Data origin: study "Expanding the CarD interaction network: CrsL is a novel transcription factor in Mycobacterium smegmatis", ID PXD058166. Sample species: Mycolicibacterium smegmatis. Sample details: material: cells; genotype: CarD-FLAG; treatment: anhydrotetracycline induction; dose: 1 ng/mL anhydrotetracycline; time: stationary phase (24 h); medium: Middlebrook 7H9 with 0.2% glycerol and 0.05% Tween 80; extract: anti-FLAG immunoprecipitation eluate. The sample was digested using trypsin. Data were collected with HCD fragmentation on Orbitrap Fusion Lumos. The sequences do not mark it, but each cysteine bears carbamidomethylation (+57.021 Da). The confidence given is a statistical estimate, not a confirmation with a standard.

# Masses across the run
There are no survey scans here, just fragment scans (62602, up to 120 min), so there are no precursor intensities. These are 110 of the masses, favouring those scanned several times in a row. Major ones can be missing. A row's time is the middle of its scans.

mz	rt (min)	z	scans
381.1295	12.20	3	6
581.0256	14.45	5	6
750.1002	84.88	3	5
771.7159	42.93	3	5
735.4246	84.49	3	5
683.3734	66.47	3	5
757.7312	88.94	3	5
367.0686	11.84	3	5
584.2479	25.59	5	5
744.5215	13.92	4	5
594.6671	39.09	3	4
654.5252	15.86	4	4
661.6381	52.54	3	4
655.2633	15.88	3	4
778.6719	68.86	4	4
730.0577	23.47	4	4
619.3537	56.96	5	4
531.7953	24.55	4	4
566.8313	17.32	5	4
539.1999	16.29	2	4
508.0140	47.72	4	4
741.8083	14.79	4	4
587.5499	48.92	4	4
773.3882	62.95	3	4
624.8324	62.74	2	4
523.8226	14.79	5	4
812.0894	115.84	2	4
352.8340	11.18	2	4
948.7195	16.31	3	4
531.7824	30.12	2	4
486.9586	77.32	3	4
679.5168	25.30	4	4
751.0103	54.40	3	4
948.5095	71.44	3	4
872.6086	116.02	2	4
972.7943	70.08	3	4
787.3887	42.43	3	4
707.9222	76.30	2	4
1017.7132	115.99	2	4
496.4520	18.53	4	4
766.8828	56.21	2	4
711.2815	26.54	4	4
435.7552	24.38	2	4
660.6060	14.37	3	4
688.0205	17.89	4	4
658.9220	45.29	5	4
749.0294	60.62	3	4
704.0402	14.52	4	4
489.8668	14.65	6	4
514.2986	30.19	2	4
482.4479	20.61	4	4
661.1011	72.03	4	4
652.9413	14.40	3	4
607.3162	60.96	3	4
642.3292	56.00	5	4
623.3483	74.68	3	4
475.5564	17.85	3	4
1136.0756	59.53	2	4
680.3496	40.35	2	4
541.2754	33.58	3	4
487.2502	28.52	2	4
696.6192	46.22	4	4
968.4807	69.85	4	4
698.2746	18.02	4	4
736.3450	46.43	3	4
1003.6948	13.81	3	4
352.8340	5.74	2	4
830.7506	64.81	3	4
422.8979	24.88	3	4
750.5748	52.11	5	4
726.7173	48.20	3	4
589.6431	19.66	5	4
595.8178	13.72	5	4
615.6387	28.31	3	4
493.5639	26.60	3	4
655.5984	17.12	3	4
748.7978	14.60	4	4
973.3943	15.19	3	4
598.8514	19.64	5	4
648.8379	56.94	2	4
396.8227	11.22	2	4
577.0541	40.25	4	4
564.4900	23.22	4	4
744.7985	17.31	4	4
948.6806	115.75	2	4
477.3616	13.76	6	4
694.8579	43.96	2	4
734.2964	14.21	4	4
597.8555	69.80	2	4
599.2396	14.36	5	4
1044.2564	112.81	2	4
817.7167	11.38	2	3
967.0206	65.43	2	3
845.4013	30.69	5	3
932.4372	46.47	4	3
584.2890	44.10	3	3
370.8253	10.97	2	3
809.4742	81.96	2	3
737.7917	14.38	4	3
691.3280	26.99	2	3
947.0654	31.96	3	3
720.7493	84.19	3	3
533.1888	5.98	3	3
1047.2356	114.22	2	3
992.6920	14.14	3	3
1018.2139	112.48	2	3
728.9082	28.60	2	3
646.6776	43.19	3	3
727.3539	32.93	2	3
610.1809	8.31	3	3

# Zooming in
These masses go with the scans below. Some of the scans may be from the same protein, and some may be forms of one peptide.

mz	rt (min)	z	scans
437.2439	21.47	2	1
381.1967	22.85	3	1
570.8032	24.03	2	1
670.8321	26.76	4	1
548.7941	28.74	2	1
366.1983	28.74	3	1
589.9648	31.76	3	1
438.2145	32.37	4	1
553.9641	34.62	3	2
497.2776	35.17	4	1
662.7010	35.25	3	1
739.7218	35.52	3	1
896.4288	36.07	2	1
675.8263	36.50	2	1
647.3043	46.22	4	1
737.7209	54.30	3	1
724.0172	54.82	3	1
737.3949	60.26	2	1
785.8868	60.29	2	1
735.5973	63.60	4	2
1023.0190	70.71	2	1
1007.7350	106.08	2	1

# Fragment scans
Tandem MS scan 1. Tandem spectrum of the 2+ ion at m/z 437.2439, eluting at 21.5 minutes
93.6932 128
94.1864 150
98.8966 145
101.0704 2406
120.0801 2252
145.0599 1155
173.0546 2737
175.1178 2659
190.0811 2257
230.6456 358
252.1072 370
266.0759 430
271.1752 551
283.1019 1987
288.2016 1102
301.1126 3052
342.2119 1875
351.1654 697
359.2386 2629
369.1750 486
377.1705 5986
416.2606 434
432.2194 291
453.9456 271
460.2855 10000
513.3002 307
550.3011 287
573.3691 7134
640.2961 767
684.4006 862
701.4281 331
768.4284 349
Best match: DGQITAIR, firm
From: KsdD-like steroid dehydrogenase MSMEG_5835 (MSMEG_5835, A0R4H4)
Ions assigned: imm(Q) = 101.0704, a2 = 145.0599, b2 = 173.0546, y1 = 175.1178, y4^2 = 230.6456, y2-17 = 271.1752, b3-18 = 283.1019, y2 = 288.2016, b3 = 301.1126, y3-17 = 342.2119, y3 = 359.2386, y4 = 460.2855, y5 = 573.3691, y6-17 = 684.4006, y6 = 701.4281

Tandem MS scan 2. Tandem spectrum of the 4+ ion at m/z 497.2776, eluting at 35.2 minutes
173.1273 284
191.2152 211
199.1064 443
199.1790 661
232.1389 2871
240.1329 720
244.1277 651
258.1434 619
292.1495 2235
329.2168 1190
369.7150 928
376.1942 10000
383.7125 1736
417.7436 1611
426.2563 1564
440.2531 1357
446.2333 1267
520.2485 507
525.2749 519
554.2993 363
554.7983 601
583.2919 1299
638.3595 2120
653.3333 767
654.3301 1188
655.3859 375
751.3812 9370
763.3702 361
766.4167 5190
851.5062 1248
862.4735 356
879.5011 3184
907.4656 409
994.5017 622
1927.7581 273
Best match: LGRVPDQLISGVPAHVDGR, firm
From: KsdD-like steroid dehydrogenase MSMEG_5835 (MSMEG_5835, A0R4H4)
Ions assigned: y2 = 232.1389, internal ISG-18 = 240.1329, internal SGV = 244.1277, internal ISG = 258.1434, y5^2 = 292.1495, y7^2 = 376.1942, b7^2 = 383.7125, b8^2 = 440.2531, y4 = 446.2333, internal PAHVD = 520.2485, y11^2 = 554.2993, y5 = 583.2919, b6 = 638.3595, y6 = 654.3301, y7 = 751.3812, b7 = 766.4167, a8 = 851.5062, b8-17 = 862.4735, b8 = 879.5011, y9 = 907.4656, y10 = 994.5017

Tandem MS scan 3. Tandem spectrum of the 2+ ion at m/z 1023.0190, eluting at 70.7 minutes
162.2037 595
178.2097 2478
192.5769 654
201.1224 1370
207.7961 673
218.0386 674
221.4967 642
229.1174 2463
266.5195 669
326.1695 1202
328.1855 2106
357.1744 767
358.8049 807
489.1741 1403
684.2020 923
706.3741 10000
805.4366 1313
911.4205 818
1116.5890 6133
Best match: DLVAGMNDLPDVVPLDYAK, good
From: KsdD-like steroid dehydrogenase MSMEG_5835 (MSMEG_5835, A0R4H4)
Ions assigned: a2 = 201.1224, b2 = 229.1174, internal DLP = 326.1695, b3 = 328.1855, y6 = 706.3741, y7 = 805.4366, b9-18 = 911.4205, y10 = 1116.5890

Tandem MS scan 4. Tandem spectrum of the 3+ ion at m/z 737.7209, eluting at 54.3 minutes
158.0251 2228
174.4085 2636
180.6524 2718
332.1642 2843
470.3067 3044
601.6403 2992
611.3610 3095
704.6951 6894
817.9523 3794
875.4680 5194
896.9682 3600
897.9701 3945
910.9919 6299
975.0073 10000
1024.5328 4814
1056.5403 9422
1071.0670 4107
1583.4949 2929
Best match: no peptide assigned

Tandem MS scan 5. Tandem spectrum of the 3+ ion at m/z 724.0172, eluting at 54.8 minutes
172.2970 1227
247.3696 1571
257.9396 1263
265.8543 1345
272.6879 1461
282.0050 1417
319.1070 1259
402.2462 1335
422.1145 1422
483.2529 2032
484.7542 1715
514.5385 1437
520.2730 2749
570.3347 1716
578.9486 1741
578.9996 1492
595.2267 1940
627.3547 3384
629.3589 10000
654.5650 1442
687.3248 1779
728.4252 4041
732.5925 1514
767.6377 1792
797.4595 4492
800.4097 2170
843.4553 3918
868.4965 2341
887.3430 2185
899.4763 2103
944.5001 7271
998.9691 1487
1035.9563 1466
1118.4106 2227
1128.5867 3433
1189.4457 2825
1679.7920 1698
Best match: HGSFSDADWDAIAGIGPALNR, good
From: Uncharacterized protein (MSMEI_1224, I7F7Y9)
Ions assigned: y3 = 402.2462, y5 = 570.3347, b11^2 = 595.2267, y6 = 627.3547, y8 = 797.4595, y9 = 868.4965, b10 = 1118.4106, b11 = 1189.4457
Probably mixed in: KNEISDLVSAAVTDVPGTGAVK [z=3] - y7 = 629.3589, b6 = 687.3248, y8 = 728.4252, b7 = 800.4097, y9 = 843.4553, b8 = 899.4763, y10 = 944.5001, b11 = 1128.5867

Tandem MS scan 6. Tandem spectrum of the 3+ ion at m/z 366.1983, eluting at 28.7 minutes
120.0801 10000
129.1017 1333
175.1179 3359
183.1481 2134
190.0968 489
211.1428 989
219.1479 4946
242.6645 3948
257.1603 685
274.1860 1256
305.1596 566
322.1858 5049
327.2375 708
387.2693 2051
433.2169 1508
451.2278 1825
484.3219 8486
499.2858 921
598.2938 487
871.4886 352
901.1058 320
Best match: KVVGDFEFR, firm
From: KsdD-like steroid dehydrogenase MSMEG_5835 (MSMEG_5835, A0R4H4)
Ions assigned: imm(F) = 120.0801, y1 = 175.1179, b2-17 = 211.1428, y2-17 = 305.1596, y2 = 322.1858, b3 = 327.2375, y3-18 = 433.2169, y3 = 451.2278, b5 = 499.2858, y4 = 598.2938

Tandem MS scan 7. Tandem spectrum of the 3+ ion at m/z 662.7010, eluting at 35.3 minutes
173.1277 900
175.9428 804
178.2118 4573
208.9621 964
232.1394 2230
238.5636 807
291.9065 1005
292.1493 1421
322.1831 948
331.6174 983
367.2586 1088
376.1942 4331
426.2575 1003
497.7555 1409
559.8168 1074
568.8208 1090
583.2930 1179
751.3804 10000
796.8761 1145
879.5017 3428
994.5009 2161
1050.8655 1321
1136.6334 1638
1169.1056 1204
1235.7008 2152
Same neutral mass as scan 2, in a different charge state and at about the same time. The peaks in common include that scan's b8, y2, y5, y5^2, y7, y7^2 and y10.
Best match: LGRVPDQLISGVPAHVDGR, good
From: KsdD-like steroid dehydrogenase MSMEG_5835 (MSMEG_5835, A0R4H4)
Ions assigned: y2 = 232.1394, y5^2 = 292.1493, y7^2 = 376.1942, y10^2 = 497.7555, b11-18^2 = 559.8168, b11^2 = 568.8208, y5 = 583.2930, y7 = 751.3804, b8 = 879.5017, y10 = 994.5009, b11 = 1136.6334, b12 = 1235.7008

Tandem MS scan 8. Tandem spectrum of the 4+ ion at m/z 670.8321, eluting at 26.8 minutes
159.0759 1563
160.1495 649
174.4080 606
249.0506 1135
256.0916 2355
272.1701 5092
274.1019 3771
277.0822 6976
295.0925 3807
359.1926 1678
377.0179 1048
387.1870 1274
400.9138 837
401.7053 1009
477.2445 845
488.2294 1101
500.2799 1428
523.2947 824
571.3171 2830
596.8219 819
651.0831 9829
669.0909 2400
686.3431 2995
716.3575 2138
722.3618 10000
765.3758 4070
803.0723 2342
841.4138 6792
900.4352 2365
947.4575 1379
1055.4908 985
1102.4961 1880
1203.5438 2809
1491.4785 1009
Best match: ASDLEPTRPAPVDKTSDDVDAVEPR, good
From: Uncharacterized protein (MSMEI_1224, I7F7Y9)
Ions assigned: b2 = 159.0759, b3-18 = 256.0916, y2 = 272.1701, b3 = 274.1019, a4 = 359.1926, b4 = 387.1870, y4 = 500.2799, internal PTRPA = 523.2947, y5 = 571.3171, y6 = 686.3431, y20^3 = 722.3618, y21^3 = 765.3758, y22^3 = 803.0723, y23^3 = 841.4138, y8 = 900.4352, b20^2 = 1055.4908, y10 = 1102.4961, y11 = 1203.5438

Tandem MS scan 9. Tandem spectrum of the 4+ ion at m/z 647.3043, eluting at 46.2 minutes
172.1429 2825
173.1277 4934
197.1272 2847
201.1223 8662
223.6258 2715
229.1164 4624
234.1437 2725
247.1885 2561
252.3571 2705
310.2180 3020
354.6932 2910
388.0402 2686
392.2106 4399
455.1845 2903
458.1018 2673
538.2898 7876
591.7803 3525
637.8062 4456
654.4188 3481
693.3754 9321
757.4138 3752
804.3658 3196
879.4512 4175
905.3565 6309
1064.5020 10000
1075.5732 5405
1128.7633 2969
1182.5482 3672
Best match: MWHYTEGITNYDPVWPNHGIR, good
From: KsdD-like steroid dehydrogenase MSMEG_5835 (MSMEG_5835, A0R4H4)
Ions assigned: b3 = 455.1845, y9^2 = 538.2898, y6 = 693.3754, y7 = 879.4512, b7 = 905.3565, y9 = 1075.5732

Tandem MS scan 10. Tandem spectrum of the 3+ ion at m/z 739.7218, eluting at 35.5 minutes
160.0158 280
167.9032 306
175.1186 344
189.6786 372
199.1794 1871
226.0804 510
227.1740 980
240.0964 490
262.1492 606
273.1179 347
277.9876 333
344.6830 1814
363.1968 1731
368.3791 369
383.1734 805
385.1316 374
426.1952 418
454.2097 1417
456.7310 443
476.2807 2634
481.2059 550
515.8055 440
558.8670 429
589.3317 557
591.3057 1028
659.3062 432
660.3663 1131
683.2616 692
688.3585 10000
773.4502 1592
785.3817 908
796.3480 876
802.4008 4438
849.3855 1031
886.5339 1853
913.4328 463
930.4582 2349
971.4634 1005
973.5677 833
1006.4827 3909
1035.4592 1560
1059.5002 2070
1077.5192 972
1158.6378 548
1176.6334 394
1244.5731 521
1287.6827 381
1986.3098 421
Best match: IIAKEFALSGQEQNPDLTSR, firm
From: KsdD-like steroid dehydrogenase MSMEG_5835 (MSMEG_5835, A0R4H4)
Ions assigned: y1 = 175.1186, a2 = 199.1794, b2 = 227.1740, y2 = 262.1492, internal SGQ = 273.1179, y6^2 = 344.6830, y3 = 363.1968, y8-18^2 = 456.7310, y4 = 476.2807, y5 = 591.3057, y6 = 688.3585, b7 = 773.4502, y7-17 = 785.3817, y7 = 802.4008, b8 = 886.5339, y8-17 = 913.4328, y8 = 930.4582, b9 = 973.5677, y9 = 1059.5002, b11 = 1158.6378, y11 = 1244.5731, b12 = 1287.6827

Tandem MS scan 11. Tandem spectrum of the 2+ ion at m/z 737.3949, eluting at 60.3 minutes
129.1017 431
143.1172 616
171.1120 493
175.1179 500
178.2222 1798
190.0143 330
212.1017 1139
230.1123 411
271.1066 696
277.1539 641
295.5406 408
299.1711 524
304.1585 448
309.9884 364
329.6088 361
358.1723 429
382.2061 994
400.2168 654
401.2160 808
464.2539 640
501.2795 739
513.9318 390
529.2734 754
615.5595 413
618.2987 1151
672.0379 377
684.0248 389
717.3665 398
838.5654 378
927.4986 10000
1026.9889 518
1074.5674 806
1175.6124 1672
Best match: GLQTFPLVGWAER, firm
From: KsdD-like steroid dehydrogenase MSMEG_5835 (MSMEG_5835, A0R4H4)
Ions assigned: a2 = 143.1172, b2 = 171.1120, y1 = 175.1179, internal QT-18 = 212.1017, internal QT = 230.1123, b3 = 299.1711, y2 = 304.1585, y3-17 = 358.1723, b4-18 = 382.2061, b4 = 400.2168, y8^2 = 464.2539, b5-18 = 529.2734, y5 = 618.2987, y6 = 717.3665, y8 = 927.4986, y9 = 1074.5674, y10 = 1175.6124

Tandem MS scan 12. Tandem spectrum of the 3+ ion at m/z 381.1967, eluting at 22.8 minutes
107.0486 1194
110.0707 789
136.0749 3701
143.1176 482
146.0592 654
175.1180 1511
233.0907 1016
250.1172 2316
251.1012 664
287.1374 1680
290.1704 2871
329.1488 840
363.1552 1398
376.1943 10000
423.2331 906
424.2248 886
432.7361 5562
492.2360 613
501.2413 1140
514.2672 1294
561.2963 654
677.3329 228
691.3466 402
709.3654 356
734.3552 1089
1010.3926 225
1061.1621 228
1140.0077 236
Best match: NYLGDRFTR, firm
From: KsdD-like steroid dehydrogenase MSMEG_5835 (MSMEG_5835, A0R4H4)
Ions assigned: imm(Y) = 136.0749, y1 = 175.1180, a2 = 250.1172, y4^2 = 290.1704, y6^2 = 376.1943, y3 = 423.2331, y7-17^2 = 424.2248, y7^2 = 432.7361, y8^2 = 514.2672, y5-17 = 677.3329, y6-17 = 734.3552

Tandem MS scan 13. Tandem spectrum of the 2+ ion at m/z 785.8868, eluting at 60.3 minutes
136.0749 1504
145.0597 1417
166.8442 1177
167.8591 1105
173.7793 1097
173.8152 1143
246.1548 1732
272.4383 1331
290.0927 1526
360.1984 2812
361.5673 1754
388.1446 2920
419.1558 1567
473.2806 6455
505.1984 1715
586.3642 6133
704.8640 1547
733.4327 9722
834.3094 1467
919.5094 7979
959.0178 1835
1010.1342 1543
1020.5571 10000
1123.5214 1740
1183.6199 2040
Best match: SGQDYTWFILNAR, firm
From: KsdD-like steroid dehydrogenase MSMEG_5835 (MSMEG_5835, A0R4H4)
Ions assigned: imm(Y) = 136.0749, b2 = 145.0597, y2 = 246.1548, y3 = 360.1984, b4 = 388.1446, y4 = 473.2806, y5 = 586.3642, y6 = 733.4327, y7 = 919.5094, y8 = 1020.5571, y9 = 1183.6199

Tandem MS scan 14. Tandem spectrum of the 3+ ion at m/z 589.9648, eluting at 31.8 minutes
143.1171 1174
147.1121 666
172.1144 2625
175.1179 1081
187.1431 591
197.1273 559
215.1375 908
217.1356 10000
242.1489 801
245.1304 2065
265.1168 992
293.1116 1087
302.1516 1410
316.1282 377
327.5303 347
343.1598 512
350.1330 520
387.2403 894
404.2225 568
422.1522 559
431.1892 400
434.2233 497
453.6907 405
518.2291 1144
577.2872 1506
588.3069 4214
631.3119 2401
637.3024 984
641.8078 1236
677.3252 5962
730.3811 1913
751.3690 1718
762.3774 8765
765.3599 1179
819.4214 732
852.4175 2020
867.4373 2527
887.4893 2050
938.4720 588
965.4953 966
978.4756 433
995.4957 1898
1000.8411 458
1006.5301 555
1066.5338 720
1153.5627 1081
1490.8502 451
Best match: MIGIAESAGAHVINNDR, firm
From: KsdD-like steroid dehydrogenase MSMEG_5835 (MSMEG_5835, A0R4H4)
Ions assigned: y1 = 175.1179, a2 = 217.1356, internal GIA = 242.1489, b2 = 245.1304, b3 = 302.1516, y7^2 = 434.2233, y4 = 518.2291, y11^2 = 577.2872, y5 = 631.3119, y12^2 = 641.8078, y13^2 = 677.3252, y6 = 730.3811, y15^2 = 762.3774, y7 = 867.4373, y8 = 938.4720, y9-17 = 978.4756, y9 = 995.4957, y10 = 1066.5338, y11 = 1153.5627

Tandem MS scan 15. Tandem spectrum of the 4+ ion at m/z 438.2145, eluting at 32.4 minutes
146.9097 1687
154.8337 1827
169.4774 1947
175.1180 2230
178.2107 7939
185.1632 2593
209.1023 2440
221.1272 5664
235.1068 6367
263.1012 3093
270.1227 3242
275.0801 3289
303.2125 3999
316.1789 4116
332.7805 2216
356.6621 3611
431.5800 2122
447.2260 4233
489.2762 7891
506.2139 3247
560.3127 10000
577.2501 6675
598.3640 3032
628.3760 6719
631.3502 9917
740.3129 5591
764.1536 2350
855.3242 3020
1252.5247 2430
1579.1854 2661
Best match: EWAHAYVDFAAGEKR, good
From: KsdD-like steroid dehydrogenase MSMEG_5835 (MSMEG_5835, A0R4H4)
Ions assigned: y1 = 175.1180, internal AH = 209.1023, internal AY = 235.1068, internal DF = 263.1012, y2 = 303.2125, y6^2 = 316.1789, y8^2 = 447.2260, y4 = 489.2762, b4-18 = 506.2139, y5 = 560.3127, b5-18 = 577.2501, y6 = 631.3502, b6-18 = 740.3129

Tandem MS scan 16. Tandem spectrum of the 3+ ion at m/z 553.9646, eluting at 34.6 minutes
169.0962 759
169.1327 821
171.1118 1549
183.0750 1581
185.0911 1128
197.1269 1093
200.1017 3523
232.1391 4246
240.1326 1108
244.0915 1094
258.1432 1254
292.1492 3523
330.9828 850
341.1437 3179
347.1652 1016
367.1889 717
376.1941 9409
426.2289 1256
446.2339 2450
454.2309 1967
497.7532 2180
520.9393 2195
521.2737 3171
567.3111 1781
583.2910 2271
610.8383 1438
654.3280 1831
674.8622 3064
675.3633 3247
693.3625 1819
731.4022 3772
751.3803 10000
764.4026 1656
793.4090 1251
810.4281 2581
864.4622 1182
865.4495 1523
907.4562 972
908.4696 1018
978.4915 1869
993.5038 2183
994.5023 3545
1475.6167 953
Against scan 7, this peptide measures about 326.21 Da lighter. The peaks in common include scan 7's y2, y5, y5^2, y7, y7^2, y10 and y10^2. Moved by the same mass: that scan's b11 to 810.4281 (b8 here).
Best match: VPDQLISGVPAHVDGR, firm
From: KsdD-like steroid dehydrogenase MSMEG_5835 (MSMEG_5835, A0R4H4)
Ions assigned: internal PA = 169.0962, a2 = 169.1327, b2 = 197.1269, y2 = 232.1391, internal ISG-18 = 240.1326, internal DQ = 244.0915, internal ISG = 258.1432, y5^2 = 292.1492, internal PDQ = 341.1437, y3 = 347.1652, y7-18^2 = 367.1889, y7^2 = 376.1941, y4 = 446.2339, y10^2 = 497.7532, y15^3 = 520.9393, y15^3+i = 521.2737, internal PDQLI = 567.3111, y5 = 583.2910, y12^2 = 610.8383, y6 = 654.3280, y13^2 = 674.8622, y13^2+i = 675.3633, y7 = 751.3803, b8-17 = 793.4090, b8 = 810.4281, y10 = 994.5023

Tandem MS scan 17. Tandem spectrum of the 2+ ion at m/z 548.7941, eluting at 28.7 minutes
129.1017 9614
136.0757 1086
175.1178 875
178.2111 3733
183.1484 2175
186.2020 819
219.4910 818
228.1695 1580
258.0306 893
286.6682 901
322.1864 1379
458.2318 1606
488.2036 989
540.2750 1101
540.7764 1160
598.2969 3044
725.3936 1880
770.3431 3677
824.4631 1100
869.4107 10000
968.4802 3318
Same neutral mass as scan 6, in a different charge state and at about the same time. Recurring here: that scan's y1, y2 and y4.
Best match: KVVGDFEFR, firm
From: KsdD-like steroid dehydrogenase MSMEG_5835 (MSMEG_5835, A0R4H4)
Ions assigned: y1 = 175.1178, b2 = 228.1695, y2 = 322.1864, prec-17^2 = 540.2750, prec-17^2+i = 540.7764, y4 = 598.2969, y6 = 770.3431, y7 = 869.4107, y8 = 968.4802

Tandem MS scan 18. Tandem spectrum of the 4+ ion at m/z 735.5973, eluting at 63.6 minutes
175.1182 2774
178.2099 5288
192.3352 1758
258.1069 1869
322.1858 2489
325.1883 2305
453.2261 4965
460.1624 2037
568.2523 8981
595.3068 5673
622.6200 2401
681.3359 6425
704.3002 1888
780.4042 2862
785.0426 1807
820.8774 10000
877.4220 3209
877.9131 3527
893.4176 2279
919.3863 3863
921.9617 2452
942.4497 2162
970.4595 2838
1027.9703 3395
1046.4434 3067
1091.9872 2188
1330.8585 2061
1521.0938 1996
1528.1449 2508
Best match: DSQELALQDWLGTAGFDRPEDHWPR, good
From: KsdD-like steroid dehydrogenase MSMEG_5835 (MSMEG_5835, A0R4H4)
Ions assigned: y1 = 175.1182, b4 = 460.1624, y4 = 595.3068, y14^2 = 820.8774, y15^2 = 877.4220, y16^2 = 970.4595, y17^2 = 1027.9703

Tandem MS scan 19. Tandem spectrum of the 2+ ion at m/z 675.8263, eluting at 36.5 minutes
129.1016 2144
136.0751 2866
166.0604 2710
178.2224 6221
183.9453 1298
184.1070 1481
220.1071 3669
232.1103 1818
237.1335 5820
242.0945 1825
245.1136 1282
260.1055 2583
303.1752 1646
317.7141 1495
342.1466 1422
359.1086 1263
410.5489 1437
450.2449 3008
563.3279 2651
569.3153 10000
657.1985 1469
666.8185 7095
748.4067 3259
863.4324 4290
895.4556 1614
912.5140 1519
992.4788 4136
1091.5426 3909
Best match: QMVEDNALFQR, firm
From: Uncharacterized protein (MSMEI_1224, I7F7Y9)
Ions assigned: a2 = 232.1103, b2-18 = 242.0945, b2 = 260.1055, y2 = 303.1752, b3-17 = 342.1466, y3 = 450.2449, y4 = 563.3279, prec-18^2 = 666.8185, y6 = 748.4067, y7 = 863.4324, y8 = 992.4788, y9 = 1091.5426

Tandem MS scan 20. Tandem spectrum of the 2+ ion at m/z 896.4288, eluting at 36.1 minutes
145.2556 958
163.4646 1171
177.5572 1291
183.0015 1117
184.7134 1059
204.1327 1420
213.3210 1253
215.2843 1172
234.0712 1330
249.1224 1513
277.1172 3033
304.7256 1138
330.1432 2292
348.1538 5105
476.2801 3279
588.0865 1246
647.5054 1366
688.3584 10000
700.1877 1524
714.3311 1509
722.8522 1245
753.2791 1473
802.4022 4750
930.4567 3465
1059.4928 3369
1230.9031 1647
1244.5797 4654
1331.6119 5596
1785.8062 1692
Relative to scan 10, the neutral mass is about 425.30 Da lighter. Recurring here: that scan's y4, y6, y7, y8, y9 and y11. Moved by the same mass: scan 10's b7 to 348.1538 (b3 here).
Best match: EFALSGQEQNPDLTSR, firm
From: KsdD-like steroid dehydrogenase MSMEG_5835 (MSMEG_5835, A0R4H4)
Ions assigned: a2 = 249.1224, b2 = 277.1172, b3-18 = 330.1432, b3 = 348.1538, y4 = 476.2801, y6 = 688.3584, y13-17^2 = 714.3311, y13^2 = 722.8522, y7 = 802.4022, y8 = 930.4567, y9 = 1059.4928, y11 = 1244.5797, y12 = 1331.6119

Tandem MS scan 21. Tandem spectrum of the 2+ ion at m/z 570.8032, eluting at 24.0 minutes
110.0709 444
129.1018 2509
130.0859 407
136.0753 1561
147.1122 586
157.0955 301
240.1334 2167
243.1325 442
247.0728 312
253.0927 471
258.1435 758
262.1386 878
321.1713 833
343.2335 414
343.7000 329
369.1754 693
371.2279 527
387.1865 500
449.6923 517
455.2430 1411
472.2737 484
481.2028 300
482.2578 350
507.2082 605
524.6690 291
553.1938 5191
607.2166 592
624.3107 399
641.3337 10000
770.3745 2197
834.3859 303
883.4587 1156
Best match: GSILEPSNAPR, good
From: KsdD-like steroid dehydrogenase MSMEG_5835 (MSMEG_5835, A0R4H4)
Ions assigned: b3-18 = 240.1334, internal LE = 243.1325, b3 = 258.1435, y6^2 = 321.1713, a4 = 343.2335, b4 = 371.2279, b5-18 = 482.2578, y6-17 = 624.3107, y6 = 641.3337, y7 = 770.3745, y8 = 883.4587

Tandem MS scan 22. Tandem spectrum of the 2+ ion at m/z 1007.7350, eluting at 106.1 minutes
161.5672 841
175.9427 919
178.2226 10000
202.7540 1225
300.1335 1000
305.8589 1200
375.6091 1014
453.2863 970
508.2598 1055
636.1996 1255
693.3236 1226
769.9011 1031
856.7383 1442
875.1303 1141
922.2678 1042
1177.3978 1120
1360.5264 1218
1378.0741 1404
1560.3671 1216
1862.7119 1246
Best match: no confident match

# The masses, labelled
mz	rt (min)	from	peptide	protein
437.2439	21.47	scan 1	DGQITAIR	MSMEG_5835
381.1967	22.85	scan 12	NYLGDRFTR	MSMEG_5835
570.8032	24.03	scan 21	GSILEPSNAPR	MSMEG_5835
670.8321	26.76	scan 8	ASDLEPTRPAPVDKTSDDVDAVEPR	Uncharacterized protein (I7F7Y9)
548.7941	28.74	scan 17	KVVGDFEFR	MSMEG_5835
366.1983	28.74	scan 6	KVVGDFEFR	MSMEG_5835
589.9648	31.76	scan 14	MIGIAESAGAHVINNDR	MSMEG_5835
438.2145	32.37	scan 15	EWAHAYVDFAAGEKR	MSMEG_5835
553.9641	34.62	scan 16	VPDQLISGVPAHVDGR	MSMEG_5835
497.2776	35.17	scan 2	LGRVPDQLISGVPAHVDGR	MSMEG_5835
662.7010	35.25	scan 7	LGRVPDQLISGVPAHVDGR	MSMEG_5835
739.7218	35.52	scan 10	IIAKEFALSGQEQNPDLTSR	MSMEG_5835
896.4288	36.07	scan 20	EFALSGQEQNPDLTSR	MSMEG_5835
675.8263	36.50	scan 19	QMVEDNALFQR	Uncharacterized protein (I7F7Y9)
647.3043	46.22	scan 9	MWHYTEGITNYDPVWPNHGIR	MSMEG_5835
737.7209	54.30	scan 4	unknown	-
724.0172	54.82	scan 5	HGSFSDADWDAIAGIGPALNR	Uncharacterized protein (I7F7Y9)
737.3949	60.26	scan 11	GLQTFPLVGWAER	MSMEG_5835
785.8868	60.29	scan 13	SGQDYTWFILNAR	MSMEG_5835
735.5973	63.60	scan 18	DSQELALQDWLGTAGFDRPEDHWPR	MSMEG_5835
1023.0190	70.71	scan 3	DLVAGMNDLPDVVPLDYAK	MSMEG_5835
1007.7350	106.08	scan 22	unknown	-

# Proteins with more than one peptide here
- Scans 1, 2, 3, 6, 7, 9, 10, 11, 12, 13, 14, 15, 16, 17, 18, 20 and 21: 15 peptides of KsdD-like steroid dehydrogenase MSMEG_5835 (MSMEG_5835, A0R4H4). These scans cover residues 66-105, 112-124, 186-196, 203-211, 237-293, 330-362, 397-415, 434-441 and 445-453 of its 547 residues.
- Scans 5, 8 and 19: 3 peptides of Uncharacterized protein (MSMEI_1224, I7F7Y9). These scans cover residues 2-26, 206-226 and 311-321 of its 455 residues.